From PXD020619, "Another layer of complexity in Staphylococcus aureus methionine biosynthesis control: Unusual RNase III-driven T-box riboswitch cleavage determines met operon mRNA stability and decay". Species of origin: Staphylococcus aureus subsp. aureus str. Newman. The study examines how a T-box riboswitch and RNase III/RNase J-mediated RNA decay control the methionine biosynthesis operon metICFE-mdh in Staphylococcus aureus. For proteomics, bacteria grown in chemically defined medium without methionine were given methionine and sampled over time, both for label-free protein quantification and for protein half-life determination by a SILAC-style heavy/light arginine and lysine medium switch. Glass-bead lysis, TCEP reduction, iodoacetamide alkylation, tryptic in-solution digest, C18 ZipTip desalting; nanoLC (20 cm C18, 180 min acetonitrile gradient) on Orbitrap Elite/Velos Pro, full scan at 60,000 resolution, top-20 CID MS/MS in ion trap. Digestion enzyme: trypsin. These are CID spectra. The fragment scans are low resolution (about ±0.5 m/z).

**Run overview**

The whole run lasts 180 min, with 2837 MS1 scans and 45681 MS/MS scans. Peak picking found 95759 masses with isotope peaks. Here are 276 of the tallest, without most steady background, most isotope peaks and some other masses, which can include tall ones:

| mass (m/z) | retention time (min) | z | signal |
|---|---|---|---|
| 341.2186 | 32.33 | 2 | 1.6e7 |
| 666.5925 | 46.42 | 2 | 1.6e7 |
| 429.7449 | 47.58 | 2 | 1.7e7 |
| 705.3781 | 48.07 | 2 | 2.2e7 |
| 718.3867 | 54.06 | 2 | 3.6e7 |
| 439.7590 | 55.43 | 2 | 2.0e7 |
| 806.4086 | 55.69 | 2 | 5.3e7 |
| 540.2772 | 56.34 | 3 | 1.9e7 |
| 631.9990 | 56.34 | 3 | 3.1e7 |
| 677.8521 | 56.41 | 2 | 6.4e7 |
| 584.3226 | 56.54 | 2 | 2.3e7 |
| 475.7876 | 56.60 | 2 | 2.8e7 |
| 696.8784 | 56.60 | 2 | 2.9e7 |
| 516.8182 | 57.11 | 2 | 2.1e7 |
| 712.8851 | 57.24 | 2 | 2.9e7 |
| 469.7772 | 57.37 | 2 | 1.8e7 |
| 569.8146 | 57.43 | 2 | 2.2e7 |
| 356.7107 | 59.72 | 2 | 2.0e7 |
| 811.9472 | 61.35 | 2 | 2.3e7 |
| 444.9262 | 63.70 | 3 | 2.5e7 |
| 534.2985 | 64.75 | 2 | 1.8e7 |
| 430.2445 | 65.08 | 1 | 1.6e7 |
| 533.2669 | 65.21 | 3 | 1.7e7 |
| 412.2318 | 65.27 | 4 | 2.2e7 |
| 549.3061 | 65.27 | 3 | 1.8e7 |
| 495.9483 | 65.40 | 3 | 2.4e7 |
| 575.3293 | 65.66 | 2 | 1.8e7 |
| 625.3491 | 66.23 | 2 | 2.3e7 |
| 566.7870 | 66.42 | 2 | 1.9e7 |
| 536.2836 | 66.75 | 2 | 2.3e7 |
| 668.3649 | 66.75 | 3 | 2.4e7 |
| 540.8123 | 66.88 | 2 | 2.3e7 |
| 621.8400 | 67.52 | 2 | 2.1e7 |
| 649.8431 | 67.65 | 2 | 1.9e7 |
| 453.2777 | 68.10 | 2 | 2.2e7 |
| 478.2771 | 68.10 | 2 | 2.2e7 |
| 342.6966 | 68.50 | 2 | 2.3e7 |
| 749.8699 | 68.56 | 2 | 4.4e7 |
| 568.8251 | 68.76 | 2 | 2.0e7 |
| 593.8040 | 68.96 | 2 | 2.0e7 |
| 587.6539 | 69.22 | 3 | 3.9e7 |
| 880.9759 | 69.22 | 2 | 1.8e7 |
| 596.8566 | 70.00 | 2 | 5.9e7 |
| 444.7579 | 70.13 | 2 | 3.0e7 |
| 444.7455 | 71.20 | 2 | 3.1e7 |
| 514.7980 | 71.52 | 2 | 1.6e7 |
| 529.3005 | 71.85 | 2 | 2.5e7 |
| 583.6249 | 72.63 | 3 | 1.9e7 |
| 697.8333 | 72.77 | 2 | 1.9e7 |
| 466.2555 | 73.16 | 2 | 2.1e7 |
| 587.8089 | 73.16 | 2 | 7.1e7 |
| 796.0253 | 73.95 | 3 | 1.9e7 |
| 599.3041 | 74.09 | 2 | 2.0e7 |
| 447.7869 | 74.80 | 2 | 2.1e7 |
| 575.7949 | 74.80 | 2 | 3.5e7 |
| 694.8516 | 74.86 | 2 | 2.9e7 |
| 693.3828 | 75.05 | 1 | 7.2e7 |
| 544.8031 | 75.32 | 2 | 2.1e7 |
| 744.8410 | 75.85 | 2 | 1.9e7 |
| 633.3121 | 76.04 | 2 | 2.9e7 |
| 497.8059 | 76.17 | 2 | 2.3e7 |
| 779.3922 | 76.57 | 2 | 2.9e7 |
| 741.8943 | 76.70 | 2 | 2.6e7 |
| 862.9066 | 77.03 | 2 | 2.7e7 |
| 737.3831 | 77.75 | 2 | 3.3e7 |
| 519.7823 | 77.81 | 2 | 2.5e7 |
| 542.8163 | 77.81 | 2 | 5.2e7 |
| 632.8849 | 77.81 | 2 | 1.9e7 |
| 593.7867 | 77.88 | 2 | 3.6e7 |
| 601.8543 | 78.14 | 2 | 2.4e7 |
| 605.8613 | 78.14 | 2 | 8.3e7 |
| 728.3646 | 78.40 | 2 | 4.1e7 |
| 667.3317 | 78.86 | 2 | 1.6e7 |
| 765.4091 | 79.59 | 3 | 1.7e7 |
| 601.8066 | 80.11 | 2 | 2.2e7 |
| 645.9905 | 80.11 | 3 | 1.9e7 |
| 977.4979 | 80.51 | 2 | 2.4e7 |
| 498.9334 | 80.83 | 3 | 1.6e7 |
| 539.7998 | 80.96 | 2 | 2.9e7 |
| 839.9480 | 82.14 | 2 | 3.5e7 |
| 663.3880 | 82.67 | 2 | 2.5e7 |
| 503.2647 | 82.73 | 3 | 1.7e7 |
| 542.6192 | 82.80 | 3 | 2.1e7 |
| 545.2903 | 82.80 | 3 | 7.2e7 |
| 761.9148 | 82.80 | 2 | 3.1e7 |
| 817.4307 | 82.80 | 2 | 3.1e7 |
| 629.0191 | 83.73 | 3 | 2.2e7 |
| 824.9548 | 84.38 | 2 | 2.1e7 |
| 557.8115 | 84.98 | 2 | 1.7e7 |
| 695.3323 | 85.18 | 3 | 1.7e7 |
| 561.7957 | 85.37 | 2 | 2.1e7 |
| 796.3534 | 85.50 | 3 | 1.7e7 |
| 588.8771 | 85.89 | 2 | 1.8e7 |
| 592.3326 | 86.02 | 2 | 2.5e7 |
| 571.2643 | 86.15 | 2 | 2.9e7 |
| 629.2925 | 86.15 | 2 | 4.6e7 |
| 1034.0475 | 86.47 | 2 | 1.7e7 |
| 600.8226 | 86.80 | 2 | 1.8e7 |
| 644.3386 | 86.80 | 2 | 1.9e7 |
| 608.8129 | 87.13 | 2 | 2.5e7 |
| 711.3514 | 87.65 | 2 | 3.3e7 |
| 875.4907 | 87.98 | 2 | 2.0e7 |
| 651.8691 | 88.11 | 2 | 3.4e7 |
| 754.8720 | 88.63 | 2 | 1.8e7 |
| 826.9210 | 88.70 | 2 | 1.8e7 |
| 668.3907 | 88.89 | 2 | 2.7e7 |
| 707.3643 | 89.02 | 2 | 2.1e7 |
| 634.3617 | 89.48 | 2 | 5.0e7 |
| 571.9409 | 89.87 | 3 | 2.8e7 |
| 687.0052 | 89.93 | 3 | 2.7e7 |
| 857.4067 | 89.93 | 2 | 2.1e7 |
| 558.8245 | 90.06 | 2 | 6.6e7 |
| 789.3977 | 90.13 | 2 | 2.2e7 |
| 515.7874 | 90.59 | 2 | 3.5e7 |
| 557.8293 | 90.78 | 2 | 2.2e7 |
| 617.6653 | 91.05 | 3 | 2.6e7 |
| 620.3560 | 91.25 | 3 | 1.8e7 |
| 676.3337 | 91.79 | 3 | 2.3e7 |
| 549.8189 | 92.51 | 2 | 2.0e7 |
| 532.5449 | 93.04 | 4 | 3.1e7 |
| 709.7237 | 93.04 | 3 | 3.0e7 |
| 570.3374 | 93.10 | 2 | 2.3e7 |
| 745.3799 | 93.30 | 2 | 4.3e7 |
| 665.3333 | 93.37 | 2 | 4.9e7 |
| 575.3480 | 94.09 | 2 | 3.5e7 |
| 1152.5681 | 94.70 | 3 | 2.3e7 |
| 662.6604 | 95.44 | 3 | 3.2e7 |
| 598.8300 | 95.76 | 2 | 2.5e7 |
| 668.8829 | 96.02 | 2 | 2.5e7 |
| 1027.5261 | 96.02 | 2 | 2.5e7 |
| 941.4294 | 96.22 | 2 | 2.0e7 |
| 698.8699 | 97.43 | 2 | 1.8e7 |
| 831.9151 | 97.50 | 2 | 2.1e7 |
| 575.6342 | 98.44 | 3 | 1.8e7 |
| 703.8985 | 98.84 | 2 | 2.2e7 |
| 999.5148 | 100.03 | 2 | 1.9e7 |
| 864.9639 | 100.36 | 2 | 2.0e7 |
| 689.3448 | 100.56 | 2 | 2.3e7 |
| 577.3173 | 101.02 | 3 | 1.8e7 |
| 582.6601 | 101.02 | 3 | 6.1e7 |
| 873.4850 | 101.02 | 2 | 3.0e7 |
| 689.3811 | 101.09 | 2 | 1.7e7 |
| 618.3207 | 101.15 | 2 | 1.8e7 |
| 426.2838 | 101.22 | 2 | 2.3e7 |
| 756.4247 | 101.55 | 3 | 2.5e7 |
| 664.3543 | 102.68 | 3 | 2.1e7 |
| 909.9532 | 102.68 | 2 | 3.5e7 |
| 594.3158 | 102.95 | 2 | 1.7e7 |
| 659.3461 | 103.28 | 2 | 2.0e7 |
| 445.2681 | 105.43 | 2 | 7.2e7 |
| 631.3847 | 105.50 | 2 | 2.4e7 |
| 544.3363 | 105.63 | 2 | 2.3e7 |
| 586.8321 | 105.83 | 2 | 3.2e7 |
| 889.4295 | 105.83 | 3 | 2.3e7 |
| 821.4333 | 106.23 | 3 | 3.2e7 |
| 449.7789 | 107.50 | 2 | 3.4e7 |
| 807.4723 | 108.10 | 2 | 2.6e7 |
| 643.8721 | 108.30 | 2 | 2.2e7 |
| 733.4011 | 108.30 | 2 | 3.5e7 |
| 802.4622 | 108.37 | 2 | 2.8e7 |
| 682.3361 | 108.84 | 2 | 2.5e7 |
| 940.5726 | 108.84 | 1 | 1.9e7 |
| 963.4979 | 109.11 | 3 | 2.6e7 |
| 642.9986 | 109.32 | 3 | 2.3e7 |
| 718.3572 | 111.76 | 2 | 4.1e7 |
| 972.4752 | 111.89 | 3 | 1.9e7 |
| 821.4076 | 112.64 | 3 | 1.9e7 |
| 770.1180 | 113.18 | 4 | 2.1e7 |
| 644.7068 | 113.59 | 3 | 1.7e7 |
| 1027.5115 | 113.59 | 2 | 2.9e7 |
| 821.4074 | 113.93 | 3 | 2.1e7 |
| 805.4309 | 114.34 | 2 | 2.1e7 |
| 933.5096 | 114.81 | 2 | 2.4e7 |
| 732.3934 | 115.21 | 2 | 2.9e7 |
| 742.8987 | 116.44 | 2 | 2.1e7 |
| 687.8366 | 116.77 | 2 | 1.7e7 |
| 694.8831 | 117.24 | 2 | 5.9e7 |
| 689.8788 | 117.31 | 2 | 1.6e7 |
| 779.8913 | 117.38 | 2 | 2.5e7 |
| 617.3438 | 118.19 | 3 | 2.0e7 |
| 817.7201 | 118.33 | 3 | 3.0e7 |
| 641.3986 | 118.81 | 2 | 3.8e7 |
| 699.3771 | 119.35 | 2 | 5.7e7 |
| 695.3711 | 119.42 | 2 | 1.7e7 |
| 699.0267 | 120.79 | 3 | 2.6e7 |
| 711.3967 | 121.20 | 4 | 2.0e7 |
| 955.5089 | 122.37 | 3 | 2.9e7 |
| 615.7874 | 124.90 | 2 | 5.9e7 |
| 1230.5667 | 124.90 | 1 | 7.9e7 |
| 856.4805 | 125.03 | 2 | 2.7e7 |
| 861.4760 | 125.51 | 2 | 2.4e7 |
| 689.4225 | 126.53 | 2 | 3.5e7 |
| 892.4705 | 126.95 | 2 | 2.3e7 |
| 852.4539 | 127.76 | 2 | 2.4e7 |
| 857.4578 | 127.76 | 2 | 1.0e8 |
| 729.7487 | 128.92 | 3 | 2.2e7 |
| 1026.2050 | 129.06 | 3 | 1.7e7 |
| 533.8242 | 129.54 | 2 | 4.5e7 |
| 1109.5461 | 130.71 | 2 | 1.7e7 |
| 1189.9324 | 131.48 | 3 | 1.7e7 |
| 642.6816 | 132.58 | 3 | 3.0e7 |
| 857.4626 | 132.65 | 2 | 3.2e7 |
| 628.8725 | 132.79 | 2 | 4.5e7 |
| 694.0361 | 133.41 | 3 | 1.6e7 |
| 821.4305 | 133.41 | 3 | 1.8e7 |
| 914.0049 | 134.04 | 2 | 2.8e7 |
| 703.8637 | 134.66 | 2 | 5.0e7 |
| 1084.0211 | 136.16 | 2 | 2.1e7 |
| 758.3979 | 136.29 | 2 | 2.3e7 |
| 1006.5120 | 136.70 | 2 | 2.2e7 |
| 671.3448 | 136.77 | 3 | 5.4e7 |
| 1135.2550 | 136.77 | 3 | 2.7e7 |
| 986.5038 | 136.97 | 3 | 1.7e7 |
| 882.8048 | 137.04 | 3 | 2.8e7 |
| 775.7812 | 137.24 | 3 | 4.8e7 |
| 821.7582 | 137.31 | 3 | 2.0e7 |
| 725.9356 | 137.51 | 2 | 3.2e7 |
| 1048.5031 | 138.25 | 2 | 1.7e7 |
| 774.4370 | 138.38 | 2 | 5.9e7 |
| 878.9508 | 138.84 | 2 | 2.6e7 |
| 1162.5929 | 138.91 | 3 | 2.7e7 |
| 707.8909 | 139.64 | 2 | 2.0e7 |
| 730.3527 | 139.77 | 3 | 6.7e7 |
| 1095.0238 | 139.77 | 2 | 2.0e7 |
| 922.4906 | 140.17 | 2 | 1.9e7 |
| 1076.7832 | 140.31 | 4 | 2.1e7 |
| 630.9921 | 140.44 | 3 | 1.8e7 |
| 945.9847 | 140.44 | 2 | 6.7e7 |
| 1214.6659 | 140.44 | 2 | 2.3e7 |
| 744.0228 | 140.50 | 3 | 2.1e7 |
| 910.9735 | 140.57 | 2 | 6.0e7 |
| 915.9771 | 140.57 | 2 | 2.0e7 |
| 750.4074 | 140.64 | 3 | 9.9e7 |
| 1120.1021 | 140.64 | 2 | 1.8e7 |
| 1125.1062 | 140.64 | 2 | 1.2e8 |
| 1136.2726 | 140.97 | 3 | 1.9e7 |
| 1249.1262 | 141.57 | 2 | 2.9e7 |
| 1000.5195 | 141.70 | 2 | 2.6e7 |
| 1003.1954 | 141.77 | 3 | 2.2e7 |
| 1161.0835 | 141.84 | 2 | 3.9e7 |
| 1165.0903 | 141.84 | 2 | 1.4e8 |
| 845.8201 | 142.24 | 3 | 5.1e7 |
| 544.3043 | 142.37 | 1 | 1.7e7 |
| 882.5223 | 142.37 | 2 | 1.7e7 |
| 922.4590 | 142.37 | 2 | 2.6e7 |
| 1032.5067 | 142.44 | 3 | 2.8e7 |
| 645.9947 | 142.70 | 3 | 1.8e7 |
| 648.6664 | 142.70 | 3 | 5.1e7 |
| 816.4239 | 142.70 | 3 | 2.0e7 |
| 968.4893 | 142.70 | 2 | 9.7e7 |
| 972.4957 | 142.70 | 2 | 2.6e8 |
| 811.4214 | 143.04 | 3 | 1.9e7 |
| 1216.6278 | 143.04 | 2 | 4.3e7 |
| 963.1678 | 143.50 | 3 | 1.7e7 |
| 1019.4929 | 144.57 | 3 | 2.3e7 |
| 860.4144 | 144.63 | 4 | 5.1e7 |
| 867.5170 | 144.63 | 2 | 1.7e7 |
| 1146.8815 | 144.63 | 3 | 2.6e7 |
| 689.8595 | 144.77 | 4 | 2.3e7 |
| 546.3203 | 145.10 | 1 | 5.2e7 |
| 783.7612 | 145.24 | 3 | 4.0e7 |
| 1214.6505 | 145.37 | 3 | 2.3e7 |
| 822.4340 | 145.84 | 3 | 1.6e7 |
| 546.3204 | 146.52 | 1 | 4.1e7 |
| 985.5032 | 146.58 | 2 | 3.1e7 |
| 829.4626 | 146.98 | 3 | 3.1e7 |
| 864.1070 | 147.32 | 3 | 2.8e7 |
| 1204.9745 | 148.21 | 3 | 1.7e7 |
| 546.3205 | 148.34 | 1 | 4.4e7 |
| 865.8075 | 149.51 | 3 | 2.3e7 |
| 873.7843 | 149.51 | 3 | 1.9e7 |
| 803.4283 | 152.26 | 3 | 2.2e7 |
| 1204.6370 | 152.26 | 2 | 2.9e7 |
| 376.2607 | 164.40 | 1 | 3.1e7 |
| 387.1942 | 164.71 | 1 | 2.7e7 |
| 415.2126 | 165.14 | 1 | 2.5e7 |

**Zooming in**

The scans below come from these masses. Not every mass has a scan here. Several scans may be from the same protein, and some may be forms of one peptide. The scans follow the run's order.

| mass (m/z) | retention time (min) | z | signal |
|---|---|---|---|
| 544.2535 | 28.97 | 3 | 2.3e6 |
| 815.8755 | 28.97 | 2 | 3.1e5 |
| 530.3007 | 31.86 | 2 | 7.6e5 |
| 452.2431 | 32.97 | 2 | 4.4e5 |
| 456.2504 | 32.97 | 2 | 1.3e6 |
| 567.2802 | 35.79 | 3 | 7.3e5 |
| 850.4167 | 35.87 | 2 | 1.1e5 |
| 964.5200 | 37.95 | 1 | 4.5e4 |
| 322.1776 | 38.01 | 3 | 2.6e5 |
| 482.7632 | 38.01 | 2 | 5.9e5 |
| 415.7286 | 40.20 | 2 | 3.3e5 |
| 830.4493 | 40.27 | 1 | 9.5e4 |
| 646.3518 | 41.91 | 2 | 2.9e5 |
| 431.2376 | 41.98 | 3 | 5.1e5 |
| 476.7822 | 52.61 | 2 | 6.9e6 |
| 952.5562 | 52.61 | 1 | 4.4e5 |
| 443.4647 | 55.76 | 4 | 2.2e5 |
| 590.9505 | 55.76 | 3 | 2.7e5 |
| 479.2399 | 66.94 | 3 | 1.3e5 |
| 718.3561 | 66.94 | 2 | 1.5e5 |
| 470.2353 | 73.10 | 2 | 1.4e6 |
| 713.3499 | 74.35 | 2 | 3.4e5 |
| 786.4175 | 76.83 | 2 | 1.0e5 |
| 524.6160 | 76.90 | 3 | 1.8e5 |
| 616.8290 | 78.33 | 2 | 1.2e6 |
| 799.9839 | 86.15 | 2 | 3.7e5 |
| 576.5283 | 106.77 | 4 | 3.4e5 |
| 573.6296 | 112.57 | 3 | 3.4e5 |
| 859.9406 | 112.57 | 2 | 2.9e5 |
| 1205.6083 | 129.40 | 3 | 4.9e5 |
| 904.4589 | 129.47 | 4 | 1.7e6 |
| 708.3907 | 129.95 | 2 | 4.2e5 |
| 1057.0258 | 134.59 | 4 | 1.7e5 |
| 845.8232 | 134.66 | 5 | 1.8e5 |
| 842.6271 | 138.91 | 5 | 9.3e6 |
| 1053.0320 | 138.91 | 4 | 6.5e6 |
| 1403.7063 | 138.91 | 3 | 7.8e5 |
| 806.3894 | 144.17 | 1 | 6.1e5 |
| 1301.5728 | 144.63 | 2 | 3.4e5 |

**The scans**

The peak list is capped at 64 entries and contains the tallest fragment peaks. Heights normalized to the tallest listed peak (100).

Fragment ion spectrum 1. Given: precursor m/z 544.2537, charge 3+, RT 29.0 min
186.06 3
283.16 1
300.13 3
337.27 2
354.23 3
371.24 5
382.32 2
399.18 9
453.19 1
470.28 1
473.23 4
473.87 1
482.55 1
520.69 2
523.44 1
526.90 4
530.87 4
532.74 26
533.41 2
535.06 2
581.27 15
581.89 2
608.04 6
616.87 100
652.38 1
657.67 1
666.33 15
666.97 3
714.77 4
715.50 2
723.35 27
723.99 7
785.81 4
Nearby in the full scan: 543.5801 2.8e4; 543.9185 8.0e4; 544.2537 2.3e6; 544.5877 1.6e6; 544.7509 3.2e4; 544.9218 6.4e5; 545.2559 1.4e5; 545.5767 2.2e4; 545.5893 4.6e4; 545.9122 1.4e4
Leading candidate: ANNVATDANHSYTSR[+10.0083] - 99%
Source protein: UPF0478 protein SAV1739 (SAV1739, Q99TC5)
Fragment matches: b2 at 186.06; b3 at 300.13; y9+++ at 354.23; b4 at 399.18; y8++ at 473.23; y14+++ at 520.69; y9++ at 530.87; y10++ at 581.27; y11++ at 616.87; y12++ at 666.33; y13++ at 723.35

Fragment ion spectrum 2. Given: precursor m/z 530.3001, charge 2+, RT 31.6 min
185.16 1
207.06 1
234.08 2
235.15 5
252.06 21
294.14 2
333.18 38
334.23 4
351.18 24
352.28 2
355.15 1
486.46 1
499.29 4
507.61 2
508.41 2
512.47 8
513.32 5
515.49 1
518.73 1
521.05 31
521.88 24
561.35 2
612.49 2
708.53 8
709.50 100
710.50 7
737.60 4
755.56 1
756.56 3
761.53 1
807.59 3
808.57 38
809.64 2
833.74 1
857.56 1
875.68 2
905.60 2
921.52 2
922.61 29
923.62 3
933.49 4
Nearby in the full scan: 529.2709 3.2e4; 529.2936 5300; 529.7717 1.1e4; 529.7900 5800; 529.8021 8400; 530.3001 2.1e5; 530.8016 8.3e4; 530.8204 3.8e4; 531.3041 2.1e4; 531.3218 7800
Leading candidate: HNVPITVNR[+10.0083] - 99%
Source protein: Glutamate-1-semialdehyde 2,1-aminomutase 1 (hemL1, A6QHK1)
Fragment matches: y1 at 185.16; b2-NH3 at 235.15; b2 at 252.06; b3-H2O at 333.18; b3 at 351.18; b3 isotope at 352.28; y4 at 499.29; prec-H2O++ at 521.05; b5 at 561.35; y6 at 709.50; y6 isotope at 710.50; y7 at 808.57; y7 isotope at 809.64; y8-NH3 at 905.60; y8 at 922.61; y8 isotope at 923.62

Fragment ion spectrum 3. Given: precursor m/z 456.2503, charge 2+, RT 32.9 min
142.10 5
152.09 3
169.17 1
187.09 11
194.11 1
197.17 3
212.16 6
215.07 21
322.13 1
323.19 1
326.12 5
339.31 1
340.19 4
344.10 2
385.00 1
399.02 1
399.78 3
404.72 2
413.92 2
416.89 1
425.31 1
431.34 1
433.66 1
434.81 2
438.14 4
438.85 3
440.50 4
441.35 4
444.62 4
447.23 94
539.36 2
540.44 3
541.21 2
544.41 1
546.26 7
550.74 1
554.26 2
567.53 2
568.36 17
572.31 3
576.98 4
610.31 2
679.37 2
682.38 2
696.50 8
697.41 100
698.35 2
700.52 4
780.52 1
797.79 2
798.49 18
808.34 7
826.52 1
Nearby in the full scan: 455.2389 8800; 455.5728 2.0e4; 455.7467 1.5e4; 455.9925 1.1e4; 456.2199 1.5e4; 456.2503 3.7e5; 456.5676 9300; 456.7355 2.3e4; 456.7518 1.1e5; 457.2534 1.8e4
Leading candidate: LTEDIQGK[+8.0142] - 99%
Source protein: UPF0478 protein SAV1739 (SAV1739, Q99TC5)
Fragment matches: a2 at 187.09; b2-H2O at 197.17; y2 at 212.16; b2 at 215.07; b3-H2O at 326.12; y3 at 340.19; y7++ at 399.78; prec-H2O++ at 447.23; b5-H2O at 554.26; y5 at 568.36; b5 at 572.31; y6-H2O at 679.37; y6 at 697.41; y6 isotope at 698.35; b6 at 700.52; y7 at 798.49

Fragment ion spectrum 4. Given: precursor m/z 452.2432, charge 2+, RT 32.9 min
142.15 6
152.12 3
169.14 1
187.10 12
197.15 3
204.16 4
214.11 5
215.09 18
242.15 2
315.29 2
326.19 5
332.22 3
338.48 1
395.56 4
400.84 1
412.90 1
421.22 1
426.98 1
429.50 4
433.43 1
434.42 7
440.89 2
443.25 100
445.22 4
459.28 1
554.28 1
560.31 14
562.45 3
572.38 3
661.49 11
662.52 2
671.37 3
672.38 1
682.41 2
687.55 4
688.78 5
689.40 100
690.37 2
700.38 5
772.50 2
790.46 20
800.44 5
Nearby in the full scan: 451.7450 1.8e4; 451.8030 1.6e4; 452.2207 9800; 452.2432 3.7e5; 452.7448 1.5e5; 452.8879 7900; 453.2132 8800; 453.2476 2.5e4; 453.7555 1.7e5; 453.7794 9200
Relative to scan 3, the neutral mass is about 8.01 Da lighter. Recurring here: scan 3's b2, b5 and b6. Moved by the same mass: scan 3's y2 to 204.16, y3 to 332.22, y5 to 560.31, y6 to 689.40, y7 to 790.46.
Leading candidate: LTEDIQGK - 99%
Source protein: UPF0478 protein SAV1739 (SAV1739, Q99TC5)
Fragment matches: a2 or y2-NH3 at 187.10; b2-H2O at 197.15; y2 at 204.16; b2 at 215.09; b3-H2O at 326.19; y3 at 332.22; prec-H2O++ at 443.25; y4 at 445.22; b4 at 459.28; b5-H2O at 554.28; y5 at 560.31; b5 at 572.38; y6-H2O at 671.37; b6-H2O at 682.41; y6 at 689.40; y6 isotope at 690.37; b6 at 700.38; y7 at 790.46

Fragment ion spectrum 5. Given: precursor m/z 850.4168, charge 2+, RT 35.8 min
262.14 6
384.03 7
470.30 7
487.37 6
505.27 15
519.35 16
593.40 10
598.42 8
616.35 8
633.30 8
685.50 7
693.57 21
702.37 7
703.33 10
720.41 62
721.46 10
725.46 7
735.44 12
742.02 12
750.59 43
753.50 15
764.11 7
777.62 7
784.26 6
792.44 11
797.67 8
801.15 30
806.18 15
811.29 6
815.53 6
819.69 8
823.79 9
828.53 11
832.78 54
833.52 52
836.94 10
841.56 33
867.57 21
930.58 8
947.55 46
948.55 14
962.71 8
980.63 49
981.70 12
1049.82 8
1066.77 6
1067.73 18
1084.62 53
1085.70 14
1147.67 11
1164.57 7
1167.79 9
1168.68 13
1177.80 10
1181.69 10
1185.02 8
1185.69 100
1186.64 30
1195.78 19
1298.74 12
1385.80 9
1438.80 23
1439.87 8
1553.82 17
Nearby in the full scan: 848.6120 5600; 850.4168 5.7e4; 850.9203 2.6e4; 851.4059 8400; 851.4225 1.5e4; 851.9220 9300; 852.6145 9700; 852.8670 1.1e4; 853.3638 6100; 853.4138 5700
Leading candidate: VTNSITHNISQNEDK - 99%
Source protein: UPF0478 protein SAV1739 (SAV1739, Q99TC5)
Fragment matches: y2 at 262.14; y4 at 505.27; y10++ at 593.40; b6-H2O at 598.42; y5 at 633.30; y12++ at 693.57; y6-H2O at 702.37; y6-NH3 at 703.33; y6 at 720.41; y6 isotope at 721.46; a7 at 725.46; b7-H2O at 735.44; y13++ at 750.59; b7 at 753.50; b14++ at 777.62; y14++ at 801.15; y7-H2O at 815.53; y7 at 833.52; prec-H2O++ at 841.56; b8 at 867.57; y8-NH3 at 930.58; y8 at 947.55; y8 isotope at 948.55; b9-H2O at 962.71; b9 at 980.63; b9 isotope at 981.70; b10 at 1067.73; y9 at 1084.62; y9 isotope at 1085.70; y10-NH3 at 1168.68; b11-H2O at 1177.80; y10 at 1185.69; y10 isotope at 1186.64; b11 at 1195.78; y11 at 1298.74; y12 at 1385.80; b13 at 1438.80; b13 isotope at 1439.87; b14 at 1553.82

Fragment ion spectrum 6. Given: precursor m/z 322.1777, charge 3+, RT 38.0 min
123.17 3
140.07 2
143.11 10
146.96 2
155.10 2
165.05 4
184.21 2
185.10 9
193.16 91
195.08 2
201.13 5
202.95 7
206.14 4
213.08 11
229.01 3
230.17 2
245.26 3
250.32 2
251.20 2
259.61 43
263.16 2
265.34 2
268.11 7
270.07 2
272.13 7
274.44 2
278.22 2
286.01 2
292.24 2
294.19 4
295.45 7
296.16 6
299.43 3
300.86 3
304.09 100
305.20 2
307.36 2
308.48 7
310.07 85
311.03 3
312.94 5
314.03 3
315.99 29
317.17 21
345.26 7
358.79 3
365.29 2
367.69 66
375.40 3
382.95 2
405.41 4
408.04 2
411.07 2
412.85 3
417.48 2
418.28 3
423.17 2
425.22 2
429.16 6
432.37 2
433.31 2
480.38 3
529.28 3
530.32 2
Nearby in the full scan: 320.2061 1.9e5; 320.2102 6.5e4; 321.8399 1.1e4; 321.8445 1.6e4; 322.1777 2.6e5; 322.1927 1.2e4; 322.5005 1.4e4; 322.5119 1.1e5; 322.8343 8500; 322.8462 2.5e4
Leading candidate: ETTDLLHK[+8.0142] - 99%
Source protein: UPF0478 protein SAV1739 (SAV1739, Q99TC5)
Fragment matches: b2-H2O at 213.08; y4++ at 259.61; a3 at 304.09; y6++ at 367.69

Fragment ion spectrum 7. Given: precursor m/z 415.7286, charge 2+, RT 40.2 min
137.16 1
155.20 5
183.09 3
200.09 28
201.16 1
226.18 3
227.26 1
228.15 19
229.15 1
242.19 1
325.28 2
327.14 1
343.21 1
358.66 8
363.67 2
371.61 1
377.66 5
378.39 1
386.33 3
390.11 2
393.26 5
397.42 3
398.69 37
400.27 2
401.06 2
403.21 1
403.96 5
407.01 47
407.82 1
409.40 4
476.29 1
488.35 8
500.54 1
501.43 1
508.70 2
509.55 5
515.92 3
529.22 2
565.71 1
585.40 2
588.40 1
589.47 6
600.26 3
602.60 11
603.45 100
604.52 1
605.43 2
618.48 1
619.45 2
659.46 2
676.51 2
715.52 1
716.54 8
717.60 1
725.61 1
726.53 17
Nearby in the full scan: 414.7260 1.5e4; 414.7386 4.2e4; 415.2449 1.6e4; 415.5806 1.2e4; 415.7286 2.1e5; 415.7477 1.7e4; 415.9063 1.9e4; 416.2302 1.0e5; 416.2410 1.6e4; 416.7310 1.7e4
Leading candidate: NLDYVAK[+8.0142] - 99%
Source protein: UPF0478 protein SAV1739 (SAV1739, Q99TC5)
Fragment matches: y1 at 155.20; a2 at 200.09; y2 at 226.18; b2 at 228.15; prec-H2O++ at 407.01; y4 at 488.35; y5-H2O at 585.40; y5 at 603.45; y5 isotope at 604.52; b6-NH3 at 659.46; y6 at 716.54; y6 isotope at 717.60

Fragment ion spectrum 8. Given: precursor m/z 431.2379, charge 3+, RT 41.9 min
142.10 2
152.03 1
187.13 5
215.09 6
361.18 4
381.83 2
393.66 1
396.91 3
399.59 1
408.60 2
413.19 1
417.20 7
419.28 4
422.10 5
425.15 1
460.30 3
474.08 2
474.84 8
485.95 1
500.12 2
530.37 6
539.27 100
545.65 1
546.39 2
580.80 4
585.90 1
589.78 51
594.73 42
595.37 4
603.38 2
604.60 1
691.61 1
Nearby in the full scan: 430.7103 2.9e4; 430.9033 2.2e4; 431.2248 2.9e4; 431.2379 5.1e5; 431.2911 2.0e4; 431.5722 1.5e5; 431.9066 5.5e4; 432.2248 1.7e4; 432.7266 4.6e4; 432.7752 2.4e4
Leading candidate: LTEDIQGK[+8.0142]VDR[+10.0083] - 99%
Source protein: UPF0478 protein SAV1739 (SAV1739, Q99TC5)
Fragment matches: a2 at 187.13; b2 at 215.09; y7++ at 417.20; y8++ at 474.84; y9-H2O++ at 530.37; y9++ at 539.27; y10-H2O++ at 580.80; y10++ at 589.78

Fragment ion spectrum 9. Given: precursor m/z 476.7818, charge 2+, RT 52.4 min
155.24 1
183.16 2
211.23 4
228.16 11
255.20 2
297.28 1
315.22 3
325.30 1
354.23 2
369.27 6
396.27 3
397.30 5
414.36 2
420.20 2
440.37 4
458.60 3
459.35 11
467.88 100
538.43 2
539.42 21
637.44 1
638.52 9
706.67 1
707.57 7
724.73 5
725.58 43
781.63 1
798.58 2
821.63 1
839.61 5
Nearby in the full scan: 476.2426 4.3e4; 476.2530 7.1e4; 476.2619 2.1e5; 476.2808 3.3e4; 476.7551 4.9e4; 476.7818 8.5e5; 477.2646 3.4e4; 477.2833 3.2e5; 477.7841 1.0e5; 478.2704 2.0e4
Leading candidate: LNSVVDAVK[+8.0142] - 99%
Source protein: UPF0478 protein SAV1739 (SAV1739, Q99TC5)
Fragment matches: y1 at 155.24; b2-NH3 at 211.23; b2 at 228.16; b3-H2O at 297.28; b3 at 315.22; y3 at 325.30; b4-H2O at 396.27; b4-NH3 at 397.30; b4 at 414.36; y4 at 440.37; prec-H2O++ at 467.88; y5 at 539.42; y6 at 638.52; y7-H2O at 707.57; y7 at 725.58; b8 at 798.58; y8 at 839.61

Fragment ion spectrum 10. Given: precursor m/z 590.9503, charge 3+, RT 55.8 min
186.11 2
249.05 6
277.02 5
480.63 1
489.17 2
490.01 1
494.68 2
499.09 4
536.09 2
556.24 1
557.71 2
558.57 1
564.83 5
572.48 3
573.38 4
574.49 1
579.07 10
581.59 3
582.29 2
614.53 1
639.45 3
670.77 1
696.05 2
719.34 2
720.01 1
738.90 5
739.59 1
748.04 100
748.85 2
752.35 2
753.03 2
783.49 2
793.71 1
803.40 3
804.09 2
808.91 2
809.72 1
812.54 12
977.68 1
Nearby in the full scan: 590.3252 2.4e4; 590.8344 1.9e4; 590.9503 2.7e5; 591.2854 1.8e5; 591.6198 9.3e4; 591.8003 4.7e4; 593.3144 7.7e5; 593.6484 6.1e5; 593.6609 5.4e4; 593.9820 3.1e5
Leading candidate: FEGC[+57.0215]YHGHSDSLLIK[+8.0142] - 99%
Source protein: Glutamate-1-semialdehyde 2,1-aminomutase 1 (hemL1, A6QHK1)
Fragment matches: a2 at 249.05; b2 at 277.02; b8++ at 494.68; y13+++ at 499.09; y5 at 581.59; b12++ at 696.05; y12++ at 719.34; y13-H2O++ at 738.90; y13++ at 748.04; b13++ at 752.35; y7 at 783.49; y14-H2O++ at 803.40; y14++ at 812.54

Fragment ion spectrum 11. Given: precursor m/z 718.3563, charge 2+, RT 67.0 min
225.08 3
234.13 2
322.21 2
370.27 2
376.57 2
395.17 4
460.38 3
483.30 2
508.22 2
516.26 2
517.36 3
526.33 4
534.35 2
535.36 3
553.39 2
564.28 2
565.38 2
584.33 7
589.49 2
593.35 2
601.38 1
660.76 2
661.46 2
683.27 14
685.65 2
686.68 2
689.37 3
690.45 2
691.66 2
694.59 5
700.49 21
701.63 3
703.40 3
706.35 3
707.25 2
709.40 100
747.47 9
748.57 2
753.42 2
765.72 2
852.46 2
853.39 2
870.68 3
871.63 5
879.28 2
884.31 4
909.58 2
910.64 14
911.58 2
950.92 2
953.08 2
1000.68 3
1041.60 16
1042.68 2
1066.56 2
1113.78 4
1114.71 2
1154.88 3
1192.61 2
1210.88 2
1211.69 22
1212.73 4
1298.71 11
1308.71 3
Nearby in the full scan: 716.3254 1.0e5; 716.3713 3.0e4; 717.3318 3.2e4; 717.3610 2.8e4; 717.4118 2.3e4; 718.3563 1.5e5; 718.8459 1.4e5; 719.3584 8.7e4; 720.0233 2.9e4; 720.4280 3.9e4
Leading candidate: HSGLMYYTIGQR[+10.0083] - 99%
Source protein: tRNA-specific 2-thiouridylase MnmA (mnmA, A6QHG3)
Fragment matches: b2 at 225.08; y3 at 370.27; b4 at 395.17; b5 at 526.33; y5 at 584.33; b6 at 689.37; b6 isotope at 690.45; prec-H2O++ at 709.40; y6 at 747.47; y6 isotope at 748.57; b7 at 852.46; b7 isotope at 853.39; y7 at 910.64; y7 isotope at 911.58; y8 at 1041.60; y8 isotope at 1042.68; b9 at 1066.56; y10 at 1211.69; y10 isotope at 1212.73; y11 at 1298.71

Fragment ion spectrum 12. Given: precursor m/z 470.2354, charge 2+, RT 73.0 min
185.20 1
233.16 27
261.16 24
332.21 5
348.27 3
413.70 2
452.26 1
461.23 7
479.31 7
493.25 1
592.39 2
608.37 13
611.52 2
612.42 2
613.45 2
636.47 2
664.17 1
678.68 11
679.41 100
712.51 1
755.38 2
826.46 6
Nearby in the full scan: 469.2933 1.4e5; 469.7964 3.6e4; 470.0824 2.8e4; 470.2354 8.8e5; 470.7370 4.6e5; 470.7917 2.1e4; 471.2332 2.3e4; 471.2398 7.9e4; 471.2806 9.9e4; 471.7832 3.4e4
Leading candidate: LFAEMYR[+10.0083] - 99%
Source protein: Glutamate-1-semialdehyde 2,1-aminomutase 1 (hemL1, A6QHK1)
Fragment matches: y1 at 185.20; a2 at 233.16; b2 at 261.16; b3 at 332.21; y2 at 348.27; y6++ at 413.70; y3 at 479.31; b5 at 592.39; y4 at 608.37; y5 at 679.41; b6 at 755.38; y6 at 826.46

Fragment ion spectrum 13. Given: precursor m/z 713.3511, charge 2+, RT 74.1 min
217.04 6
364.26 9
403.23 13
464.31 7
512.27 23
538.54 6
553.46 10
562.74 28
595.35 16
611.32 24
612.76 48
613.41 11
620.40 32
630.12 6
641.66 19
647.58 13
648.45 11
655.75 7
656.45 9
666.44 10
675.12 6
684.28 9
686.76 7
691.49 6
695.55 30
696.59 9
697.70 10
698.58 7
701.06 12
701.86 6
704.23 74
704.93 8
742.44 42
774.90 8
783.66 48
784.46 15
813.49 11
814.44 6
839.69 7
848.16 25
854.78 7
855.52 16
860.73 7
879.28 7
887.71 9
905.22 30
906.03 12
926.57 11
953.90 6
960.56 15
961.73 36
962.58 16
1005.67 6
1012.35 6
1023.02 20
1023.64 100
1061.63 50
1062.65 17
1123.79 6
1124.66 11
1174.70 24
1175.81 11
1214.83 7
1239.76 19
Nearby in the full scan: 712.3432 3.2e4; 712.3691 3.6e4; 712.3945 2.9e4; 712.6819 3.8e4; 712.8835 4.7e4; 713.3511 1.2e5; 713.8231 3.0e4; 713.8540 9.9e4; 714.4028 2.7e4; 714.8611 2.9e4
Leading candidate: SVDTPAIFMDHGK[+8.0142] - 99%
Source protein: Glutamate-1-semialdehyde 2,1-aminomutase 1 (hemL1, A6QHK1)
Fragment matches: b4 at 403.23; y4 at 464.31; y9++ at 512.27; y5 at 595.35; y11++ at 620.40; a7 at 656.45; b7-H2O at 666.44; prec-H2O++ at 704.23; y6 at 742.44; b8-H2O at 813.49; b8-H2O isotope at 814.44; y7 at 855.52; y8 at 926.57; b9 at 962.58; y9-H2O at 1005.67; y9 at 1023.64; y10 at 1124.66; b11 at 1214.83; y11 at 1239.76

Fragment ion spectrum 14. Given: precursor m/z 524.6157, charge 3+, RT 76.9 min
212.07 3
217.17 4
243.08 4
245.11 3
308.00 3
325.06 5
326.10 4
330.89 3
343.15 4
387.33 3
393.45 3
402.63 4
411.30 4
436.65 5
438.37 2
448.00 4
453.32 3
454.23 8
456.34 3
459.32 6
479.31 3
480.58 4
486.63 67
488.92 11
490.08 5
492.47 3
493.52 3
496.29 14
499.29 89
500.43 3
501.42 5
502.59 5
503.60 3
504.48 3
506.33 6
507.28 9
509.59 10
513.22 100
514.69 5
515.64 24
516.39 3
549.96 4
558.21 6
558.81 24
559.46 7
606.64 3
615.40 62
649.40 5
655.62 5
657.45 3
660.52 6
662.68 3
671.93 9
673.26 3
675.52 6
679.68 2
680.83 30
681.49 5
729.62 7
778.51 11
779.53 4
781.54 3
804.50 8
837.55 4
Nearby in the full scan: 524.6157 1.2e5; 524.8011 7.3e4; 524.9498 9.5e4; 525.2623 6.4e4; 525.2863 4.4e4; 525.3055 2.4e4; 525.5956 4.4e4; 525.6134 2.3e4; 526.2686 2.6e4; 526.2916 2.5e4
Leading candidate: NPMIDEVINQK[+8.0142]PR[+10.0083] - 99%
Source protein: Ribosome biogenesis GTPase A (NWMN_1153, A0A0H3KCE7)
Fragment matches: b2 at 212.07; b3 at 343.15; b4 at 456.34; y12+++ at 486.63; y9++ at 558.81; y10++ at 615.40; y5 at 660.52; y11-H2O++ at 671.93; y11++ at 680.83

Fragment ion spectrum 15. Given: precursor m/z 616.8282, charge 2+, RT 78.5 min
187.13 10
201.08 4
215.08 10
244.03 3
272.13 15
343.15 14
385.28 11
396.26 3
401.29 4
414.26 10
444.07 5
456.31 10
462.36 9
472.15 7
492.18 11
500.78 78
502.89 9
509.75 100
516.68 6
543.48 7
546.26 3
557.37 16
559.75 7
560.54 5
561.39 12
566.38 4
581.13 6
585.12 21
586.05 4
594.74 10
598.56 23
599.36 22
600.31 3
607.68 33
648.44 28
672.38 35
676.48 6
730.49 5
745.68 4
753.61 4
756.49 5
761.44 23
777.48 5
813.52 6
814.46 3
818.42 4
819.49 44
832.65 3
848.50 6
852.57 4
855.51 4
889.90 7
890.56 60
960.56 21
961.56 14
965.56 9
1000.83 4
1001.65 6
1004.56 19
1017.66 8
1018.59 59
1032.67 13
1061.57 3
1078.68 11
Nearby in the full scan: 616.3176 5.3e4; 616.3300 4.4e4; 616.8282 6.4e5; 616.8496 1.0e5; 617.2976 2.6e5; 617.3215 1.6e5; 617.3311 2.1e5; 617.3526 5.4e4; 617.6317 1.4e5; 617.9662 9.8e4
Leading candidate: TIQAFDTALSR[+10.0083] - 99%
Source protein: Glutamate-1-semialdehyde 2,1-aminomutase 1 (hemL1, A6QHK1)
Fragment matches: a2 at 187.13; b2 at 215.08; y2 at 272.13; b3 at 343.15; y3 at 385.28; b4-H2O at 396.26; b4 at 414.26; y4 at 456.31; y9-H2O++ at 500.78; y9++ at 509.75; b5-H2O at 543.48; y5 at 557.37; b5 at 561.39; y10++ at 566.38; prec-H2O++ at 607.68; y6 at 672.38; b6 at 676.48; b7 at 777.48; y7 at 819.49; b8 at 848.50; y8 at 890.56; b9 at 961.56; y9 at 1018.59

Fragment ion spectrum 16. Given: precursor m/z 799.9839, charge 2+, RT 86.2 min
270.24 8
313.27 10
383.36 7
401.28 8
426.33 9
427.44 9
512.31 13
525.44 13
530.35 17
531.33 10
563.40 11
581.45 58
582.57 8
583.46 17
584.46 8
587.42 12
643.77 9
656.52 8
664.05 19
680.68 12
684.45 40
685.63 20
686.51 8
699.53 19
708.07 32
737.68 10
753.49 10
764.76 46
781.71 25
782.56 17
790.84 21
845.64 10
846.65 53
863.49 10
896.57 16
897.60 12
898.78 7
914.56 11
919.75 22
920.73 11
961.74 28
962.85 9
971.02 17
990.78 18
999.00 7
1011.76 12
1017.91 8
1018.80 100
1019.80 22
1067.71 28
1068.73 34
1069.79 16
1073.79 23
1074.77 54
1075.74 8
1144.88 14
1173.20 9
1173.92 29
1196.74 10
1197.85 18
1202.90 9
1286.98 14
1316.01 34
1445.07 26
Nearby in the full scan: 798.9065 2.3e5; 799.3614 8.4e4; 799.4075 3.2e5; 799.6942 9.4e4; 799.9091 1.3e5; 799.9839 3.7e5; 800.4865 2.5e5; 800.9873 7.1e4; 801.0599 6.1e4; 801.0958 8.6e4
Leading candidate: LAQLVIDR[+10.0083]VPSIEK[+8.0142] - 99%
Source protein: Glutamate-1-semialdehyde 2,1-aminomutase 1 (hemL1, A6QHK1)
Fragment matches: b3 at 313.27; b4 at 426.33; b5 at 525.44; y5-H2O at 563.40; y5 at 581.45; y5 isotope at 582.57; y6 at 680.68; y12++ at 708.07; b7 at 753.49; y7 at 846.65; b8 at 919.75; b8 isotope at 920.73; y8 at 961.74; y8 isotope at 962.85; a9 at 990.78; b9 at 1018.80; b9 isotope at 1019.80; y9 at 1074.77; y9 isotope at 1075.74; y10 at 1173.92; b11 at 1202.90; y11 at 1286.98; b12 at 1316.01; b13 at 1445.07

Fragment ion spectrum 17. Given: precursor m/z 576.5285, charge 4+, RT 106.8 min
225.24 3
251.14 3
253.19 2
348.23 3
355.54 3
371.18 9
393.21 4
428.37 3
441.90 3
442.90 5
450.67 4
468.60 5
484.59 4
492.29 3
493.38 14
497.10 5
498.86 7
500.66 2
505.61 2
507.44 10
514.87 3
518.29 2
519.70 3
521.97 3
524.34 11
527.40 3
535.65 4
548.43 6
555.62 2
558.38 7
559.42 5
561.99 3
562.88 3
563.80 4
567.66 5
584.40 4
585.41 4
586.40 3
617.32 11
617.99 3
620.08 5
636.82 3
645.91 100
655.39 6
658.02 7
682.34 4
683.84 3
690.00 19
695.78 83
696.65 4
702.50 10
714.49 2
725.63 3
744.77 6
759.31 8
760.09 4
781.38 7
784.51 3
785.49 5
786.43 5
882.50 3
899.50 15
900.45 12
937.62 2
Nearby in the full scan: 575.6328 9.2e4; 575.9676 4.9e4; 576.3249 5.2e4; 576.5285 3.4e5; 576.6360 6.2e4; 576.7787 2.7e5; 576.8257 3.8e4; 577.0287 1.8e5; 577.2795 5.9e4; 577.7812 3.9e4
Leading candidate: AFLDHAMNLGADYVATGHYAR[+10.0083] - 99%
Source protein: tRNA-specific 2-thiouridylase MnmA (mnmA, A6QHG3)
Fragment matches: b9++ at 507.44; y9++ at 524.34; b5 at 584.40; y11++ at 617.32; y12++ at 645.91; b6 at 655.39; y19+++ at 695.78; y13++ at 702.50; y6 at 714.49; y14++ at 759.31; y7 at 785.49

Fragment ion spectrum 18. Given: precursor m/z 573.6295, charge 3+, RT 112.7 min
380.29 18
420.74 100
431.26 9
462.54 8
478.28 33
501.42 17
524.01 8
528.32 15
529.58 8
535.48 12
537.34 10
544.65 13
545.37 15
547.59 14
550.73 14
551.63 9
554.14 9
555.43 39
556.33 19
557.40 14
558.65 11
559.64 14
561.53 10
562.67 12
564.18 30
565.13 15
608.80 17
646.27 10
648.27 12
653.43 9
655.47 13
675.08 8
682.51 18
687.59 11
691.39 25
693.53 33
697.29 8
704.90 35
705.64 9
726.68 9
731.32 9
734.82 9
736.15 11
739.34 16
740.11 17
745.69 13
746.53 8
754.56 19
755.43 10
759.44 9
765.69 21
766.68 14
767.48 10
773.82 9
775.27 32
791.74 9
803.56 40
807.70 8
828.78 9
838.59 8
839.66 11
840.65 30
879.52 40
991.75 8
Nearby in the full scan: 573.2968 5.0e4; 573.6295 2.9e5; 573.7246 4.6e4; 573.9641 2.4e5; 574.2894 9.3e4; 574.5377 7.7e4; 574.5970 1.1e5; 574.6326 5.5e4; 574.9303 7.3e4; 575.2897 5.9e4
Leading candidate: HGLGIGGDGDPWFVVGK[+8.0142] - 99%
Source protein: tRNA-specific 2-thiouridylase MnmA (mnmA, A6QHG3)
Fragment matches: y7++ at 420.74; b5 or y8++ at 478.28; b6 at 535.48; b13++ at 655.47; b14++ at 704.90; y16++ at 791.74; y7 at 840.65; b10 at 879.52

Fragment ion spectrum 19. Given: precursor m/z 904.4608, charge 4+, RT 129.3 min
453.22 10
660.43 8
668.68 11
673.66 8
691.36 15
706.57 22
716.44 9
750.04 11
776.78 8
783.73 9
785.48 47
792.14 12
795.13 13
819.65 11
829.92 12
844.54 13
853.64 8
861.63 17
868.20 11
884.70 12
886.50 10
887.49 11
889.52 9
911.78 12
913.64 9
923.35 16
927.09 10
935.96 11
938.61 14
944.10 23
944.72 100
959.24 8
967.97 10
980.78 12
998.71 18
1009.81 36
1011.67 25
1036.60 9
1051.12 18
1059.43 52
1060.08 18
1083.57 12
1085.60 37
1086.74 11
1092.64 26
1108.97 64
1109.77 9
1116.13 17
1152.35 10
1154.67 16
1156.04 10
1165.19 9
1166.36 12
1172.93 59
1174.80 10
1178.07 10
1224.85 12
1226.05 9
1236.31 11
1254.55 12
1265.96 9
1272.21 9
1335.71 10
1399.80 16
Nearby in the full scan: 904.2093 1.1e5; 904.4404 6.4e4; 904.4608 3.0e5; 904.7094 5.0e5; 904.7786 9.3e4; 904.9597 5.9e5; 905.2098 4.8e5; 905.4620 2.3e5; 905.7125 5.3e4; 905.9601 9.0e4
Leading candidate: VTNSITHNISQNEDK[+8.0142]ISQVVQWSNVAMEIADK[+8.0142] - 90%
Source protein: UPF0478 protein SAV1739 (SAV1739, Q99TC5)
Fragment matches: b18+++ at 673.66; y13++ at 750.04; y7 at 785.48; y8 at 884.70; y9 at 998.71; b18++ at 1009.81; b19++ at 1059.43; y10 at 1085.60; y10 isotope at 1086.74; b20++ at 1108.97; b21++ or y31+++ at 1172.93; b22++ or y22-H2O++ at 1265.96; y12 at 1399.80

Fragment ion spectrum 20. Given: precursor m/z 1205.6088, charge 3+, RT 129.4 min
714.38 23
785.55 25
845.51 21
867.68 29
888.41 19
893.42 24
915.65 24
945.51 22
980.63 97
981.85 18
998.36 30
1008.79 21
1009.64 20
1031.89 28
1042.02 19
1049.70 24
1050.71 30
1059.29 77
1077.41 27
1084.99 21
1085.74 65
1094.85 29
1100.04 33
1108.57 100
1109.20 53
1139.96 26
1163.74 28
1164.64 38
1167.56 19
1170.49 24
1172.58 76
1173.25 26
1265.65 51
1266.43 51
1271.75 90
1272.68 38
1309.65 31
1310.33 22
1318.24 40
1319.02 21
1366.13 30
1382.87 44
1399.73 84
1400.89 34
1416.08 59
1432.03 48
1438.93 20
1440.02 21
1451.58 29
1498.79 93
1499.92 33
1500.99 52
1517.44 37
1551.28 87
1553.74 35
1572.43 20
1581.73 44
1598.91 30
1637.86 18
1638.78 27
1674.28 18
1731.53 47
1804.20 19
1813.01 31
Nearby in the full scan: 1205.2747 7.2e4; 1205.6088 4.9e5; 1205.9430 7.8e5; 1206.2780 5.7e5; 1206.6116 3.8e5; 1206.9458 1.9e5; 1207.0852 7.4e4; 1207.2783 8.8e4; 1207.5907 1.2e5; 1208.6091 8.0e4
Same neutral mass as scan 19, in a different charge state and at about the same time. Recurring here: scan 19's b19++, b20++, y7, y10 and y12.
Leading candidate: VTNSITHNISQNEDK[+8.0142]ISQVVQWSNVAMEIADK[+8.0142] - 99%
Source protein: UPF0478 protein SAV1739 (SAV1739, Q99TC5)
Fragment matches: y6 at 714.38; y7 at 785.55; b15++ at 845.51; b17++ at 945.51; b9 at 980.63; y18++ at 1031.89; b10-H2O at 1049.70; b19++ at 1059.29; y10 at 1085.74; b20++ at 1108.57; b21-H2O++ at 1163.74; b21++ at 1172.58; b22++ at 1265.65; y11 at 1271.75; y11 isotope at 1272.68; b12 or b23++ at 1309.65; y23++ at 1318.24; b24++ at 1366.13; y12 at 1399.73; y12 isotope at 1400.89; b25++ at 1416.08; y25++ at 1432.03; b26++ at 1451.58; y13 at 1498.79; y13 isotope at 1499.92; b14 at 1553.74; b28-H2O++ at 1572.43; b28++ at 1581.73; b29++ at 1637.86; y16 at 1813.01

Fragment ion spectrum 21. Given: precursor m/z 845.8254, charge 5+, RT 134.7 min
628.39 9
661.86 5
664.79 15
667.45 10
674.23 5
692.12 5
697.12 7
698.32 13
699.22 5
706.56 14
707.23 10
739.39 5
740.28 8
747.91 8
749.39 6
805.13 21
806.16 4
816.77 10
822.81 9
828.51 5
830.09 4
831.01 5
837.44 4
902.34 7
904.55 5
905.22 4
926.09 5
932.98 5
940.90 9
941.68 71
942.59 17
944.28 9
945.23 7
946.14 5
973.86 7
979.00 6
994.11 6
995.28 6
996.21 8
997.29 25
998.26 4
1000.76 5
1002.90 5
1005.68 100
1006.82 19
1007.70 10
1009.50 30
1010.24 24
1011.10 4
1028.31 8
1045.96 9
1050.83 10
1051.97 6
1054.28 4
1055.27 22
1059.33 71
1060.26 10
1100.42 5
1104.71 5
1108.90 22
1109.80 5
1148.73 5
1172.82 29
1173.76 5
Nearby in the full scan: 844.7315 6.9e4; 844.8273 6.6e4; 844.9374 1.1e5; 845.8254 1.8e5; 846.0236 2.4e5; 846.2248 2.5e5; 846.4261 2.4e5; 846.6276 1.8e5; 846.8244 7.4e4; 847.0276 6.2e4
Against scan 19, the neutral mass is about 610.28 Da heavier. Recurring here: that scan's b18++, b19++ and b20++. Shifted by that mass, divided by the ion's charge: scan 19's y13++ to 1055.27 (y17++ here).
Leading candidate: VTNSITHNISQNEDK[+8.0142]ISQVVQWSNVAM[+15.9949]EIADK[+8.0142]WQNR[+10.0083] - 90%
Source protein: UPF0478 protein SAV1739 (SAV1739, Q99TC5)
Fragment matches: y11++ at 698.32; b19+++ at 706.56; y5 at 749.39; y13++ at 805.13; y15++ at 941.68; b25+++ at 944.28; y16++ at 1005.68; b18++ at 1009.50; y17++ at 1055.27; b19++ at 1059.33; y18++ at 1104.71; b20++ at 1108.90; b21++ at 1172.82

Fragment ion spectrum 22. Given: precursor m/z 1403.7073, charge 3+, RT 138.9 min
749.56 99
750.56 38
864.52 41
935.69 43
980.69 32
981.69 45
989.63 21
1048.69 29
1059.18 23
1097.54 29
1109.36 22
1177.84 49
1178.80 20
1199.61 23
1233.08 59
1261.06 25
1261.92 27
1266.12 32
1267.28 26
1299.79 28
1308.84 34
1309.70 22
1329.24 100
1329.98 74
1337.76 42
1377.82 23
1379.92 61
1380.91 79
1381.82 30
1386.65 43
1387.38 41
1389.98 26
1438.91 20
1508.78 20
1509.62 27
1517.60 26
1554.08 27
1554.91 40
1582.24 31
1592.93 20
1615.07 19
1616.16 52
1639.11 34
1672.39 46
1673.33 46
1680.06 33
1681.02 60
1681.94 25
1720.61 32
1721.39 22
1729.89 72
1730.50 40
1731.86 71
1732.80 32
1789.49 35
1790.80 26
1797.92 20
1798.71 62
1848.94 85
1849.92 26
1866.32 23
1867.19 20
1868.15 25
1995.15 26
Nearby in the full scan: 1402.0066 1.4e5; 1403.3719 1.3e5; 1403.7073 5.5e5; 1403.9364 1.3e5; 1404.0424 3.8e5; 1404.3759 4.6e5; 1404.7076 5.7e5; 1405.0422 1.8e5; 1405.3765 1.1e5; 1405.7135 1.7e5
Compared with scan 19, the neutral mass is about 594.29 Da heavier. Recurring here: scan 19's b19++. Shifted by that mass: scan 19's y7 to 1379.92 (y11 here), y9 to 1592.93 (y13 here), y10 to 1680.06 (y14 here).
Leading candidate: VTNSITHNISQNEDK[+8.0142]ISQVVQWSNVAMEIADK[+8.0142]WQNR[+10.0083] - 90%
Source protein: UPF0478 protein SAV1739 (SAV1739, Q99TC5)
Fragment matches: y5 at 749.56; y5 isotope at 750.56; y6 at 864.52; y7 at 935.69; b9 at 980.69; y8 at 1048.69; b19++ at 1059.18; y9 at 1177.84; y21++ at 1261.06; b33+++ at 1261.92; b22++ at 1266.12; y10 at 1308.84; y11 at 1379.92; y23++ at 1386.65; b13 at 1438.91; b14 at 1554.08; y13 at 1592.93; y14 at 1680.06; y15 at 1866.32; y15 isotope at 1867.19

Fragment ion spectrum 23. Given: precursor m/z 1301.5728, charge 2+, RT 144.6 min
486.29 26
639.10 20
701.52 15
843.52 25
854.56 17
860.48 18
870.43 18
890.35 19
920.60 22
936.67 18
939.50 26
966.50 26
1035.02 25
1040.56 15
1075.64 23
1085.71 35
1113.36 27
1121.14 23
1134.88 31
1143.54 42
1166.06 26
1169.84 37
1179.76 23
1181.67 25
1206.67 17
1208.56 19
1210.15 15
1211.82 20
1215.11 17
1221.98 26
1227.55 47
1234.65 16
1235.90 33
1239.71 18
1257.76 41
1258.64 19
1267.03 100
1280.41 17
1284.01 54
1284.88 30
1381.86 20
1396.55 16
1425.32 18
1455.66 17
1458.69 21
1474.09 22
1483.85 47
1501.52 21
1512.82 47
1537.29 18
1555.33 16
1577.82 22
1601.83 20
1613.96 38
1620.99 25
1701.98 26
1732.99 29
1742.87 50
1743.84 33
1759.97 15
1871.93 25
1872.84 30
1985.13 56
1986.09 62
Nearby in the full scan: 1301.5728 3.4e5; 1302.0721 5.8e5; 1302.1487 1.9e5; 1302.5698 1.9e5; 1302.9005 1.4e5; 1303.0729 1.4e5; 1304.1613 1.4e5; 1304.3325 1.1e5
Leading candidate: IGNYC[+57.0215]FDIFK[+8.0142]DMTEELANDANN - 60% or none of these - 40%
Source protein: Ribosome biogenesis GTPase A (NWMN_1153, A0A0H3KCE7), if the peptide is right
Fragment matches: y8-NH3 at 843.52; y8 at 860.48; b7 at 870.43; b15++ at 936.67; b8-NH3 at 966.50; b18++ at 1085.71; b21++ at 1235.90; b10 at 1267.03; b11 at 1381.86; b12 at 1512.82; y14-H2O at 1601.83; b13 at 1613.96; y15 at 1732.99; b14 at 1742.87; b14 isotope at 1743.84; b15 at 1871.93; b15 isotope at 1872.84; b16 at 1985.13; b16 isotope at 1986.09

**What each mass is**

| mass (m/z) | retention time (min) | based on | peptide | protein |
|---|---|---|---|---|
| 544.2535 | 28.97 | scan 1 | ANNVATDANHSYTSR[+10.0083] | SAV1739 |
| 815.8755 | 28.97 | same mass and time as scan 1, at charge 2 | ANNVATDANHSYTSR[+10.0083] | SAV1739 |
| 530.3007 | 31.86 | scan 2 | HNVPITVNR[+10.0083] | hemL1 |
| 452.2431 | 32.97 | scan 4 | LTEDIQGK | SAV1739 |
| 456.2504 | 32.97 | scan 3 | LTEDIQGK[+8.0142] | SAV1739 |
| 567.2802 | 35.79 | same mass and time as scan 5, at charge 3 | VTNSITHNISQNEDK | SAV1739 |
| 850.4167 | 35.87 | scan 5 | VTNSITHNISQNEDK | SAV1739 |
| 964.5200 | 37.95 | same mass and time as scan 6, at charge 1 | ETTDLLHK[+8.0142] | SAV1739 |
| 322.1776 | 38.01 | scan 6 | ETTDLLHK[+8.0142] | SAV1739 |
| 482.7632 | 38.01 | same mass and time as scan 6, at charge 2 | ETTDLLHK[+8.0142] | SAV1739 |
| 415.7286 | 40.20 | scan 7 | NLDYVAK[+8.0142] | SAV1739 |
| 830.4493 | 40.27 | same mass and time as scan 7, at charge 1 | NLDYVAK[+8.0142] | SAV1739 |
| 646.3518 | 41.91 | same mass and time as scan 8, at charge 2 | LTEDIQGK[+8.0142]VDR[+10.0083] | SAV1739 |
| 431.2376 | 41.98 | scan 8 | LTEDIQGK[+8.0142]VDR[+10.0083] | SAV1739 |
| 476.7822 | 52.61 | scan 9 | LNSVVDAVK[+8.0142] | SAV1739 |
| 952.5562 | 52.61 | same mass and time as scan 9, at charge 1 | LNSVVDAVK[+8.0142] | SAV1739 |
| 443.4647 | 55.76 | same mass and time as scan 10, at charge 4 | FEGC[+57.0215]YHGHSDSLLIK[+8.0142] | hemL1 |
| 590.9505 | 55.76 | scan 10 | FEGC[+57.0215]YHGHSDSLLIK[+8.0142] | hemL1 |
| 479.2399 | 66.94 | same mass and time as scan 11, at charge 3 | HSGLMYYTIGQR[+10.0083] | mnmA |
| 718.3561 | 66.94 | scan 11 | HSGLMYYTIGQR[+10.0083] | mnmA |
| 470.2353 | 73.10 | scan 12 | LFAEMYR[+10.0083] | hemL1 |
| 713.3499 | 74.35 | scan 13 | SVDTPAIFMDHGK[+8.0142] | hemL1 |
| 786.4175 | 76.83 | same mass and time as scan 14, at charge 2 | NPMIDEVINQK[+8.0142]PR[+10.0083] | Ribosome biogenesis GTPase A (A0A0H3KCE7) |
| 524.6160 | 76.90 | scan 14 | NPMIDEVINQK[+8.0142]PR[+10.0083] | Ribosome biogenesis GTPase A (A0A0H3KCE7) |
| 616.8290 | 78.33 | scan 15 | TIQAFDTALSR[+10.0083] | hemL1 |
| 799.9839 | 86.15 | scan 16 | LAQLVIDR[+10.0083]VPSIEK[+8.0142] | hemL1 |
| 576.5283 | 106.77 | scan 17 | AFLDHAMNLGADYVATGHYAR[+10.0083] | mnmA |
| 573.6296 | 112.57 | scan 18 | HGLGIGGDGDPWFVVGK[+8.0142] | mnmA |
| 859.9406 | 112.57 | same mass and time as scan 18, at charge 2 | HGLGIGGDGDPWFVVGK[+8.0142] | mnmA |
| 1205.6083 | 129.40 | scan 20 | VTNSITHNISQNEDK[+8.0142]ISQVVQWSNVAMEIADK[+8.0142] | SAV1739 |
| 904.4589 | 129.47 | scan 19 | VTNSITHNISQNEDK[+8.0142]ISQVVQWSNVAMEIADK[+8.0142] | SAV1739 |
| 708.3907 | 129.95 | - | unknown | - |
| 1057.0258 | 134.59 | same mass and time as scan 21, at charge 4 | VTNSITHNISQNEDK[+8.0142]ISQVVQWSNVAM[+15.9949]EIADK[+8.0142]WQNR[+10.0083] | SAV1739 |
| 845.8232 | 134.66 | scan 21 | VTNSITHNISQNEDK[+8.0142]ISQVVQWSNVAM[+15.9949]EIADK[+8.0142]WQNR[+10.0083] | SAV1739 |
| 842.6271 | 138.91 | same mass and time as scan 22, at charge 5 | VTNSITHNISQNEDK[+8.0142]ISQVVQWSNVAMEIADK[+8.0142]WQNR[+10.0083] | SAV1739 |
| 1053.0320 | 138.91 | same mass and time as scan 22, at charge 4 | VTNSITHNISQNEDK[+8.0142]ISQVVQWSNVAMEIADK[+8.0142]WQNR[+10.0083] | SAV1739 |
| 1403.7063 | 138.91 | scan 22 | VTNSITHNISQNEDK[+8.0142]ISQVVQWSNVAMEIADK[+8.0142]WQNR[+10.0083] | SAV1739 |
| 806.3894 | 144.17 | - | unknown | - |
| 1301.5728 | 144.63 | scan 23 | IGNYC[+57.0215]FDIFK[+8.0142]DMTEELANDANN (uncertain) | Ribosome biogenesis GTPase A (A0A0H3KCE7), if the peptide is right |

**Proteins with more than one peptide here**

- Scans 1, 3, 4, 5, 6, 7, 8, 9, 19, 20, 21 and 22: 9 peptides of UPF0478 protein SAV1739 (SAV1739, Q99TC5). These scans cover residues 33-39, 54-61, 65-84, 100-135 and 146-160 of its 163 residues.
- Scans 2, 10, 12, 13, 15 and 16: 6 peptides of Glutamate-1-semialdehyde 2,1-aminomutase 1 (hemL1, A6QHK1). These scans cover residues 30-42, 97-110, 140-154, 343-351, 378-384 and 415-425 of its 428 residues.
- Scans 11, 17 and 18: 3 peptides of tRNA-specific 2-thiouridylase MnmA (mnmA, A6QHG3). These scans cover residues 110-130 and 232-260 of its 372 residues.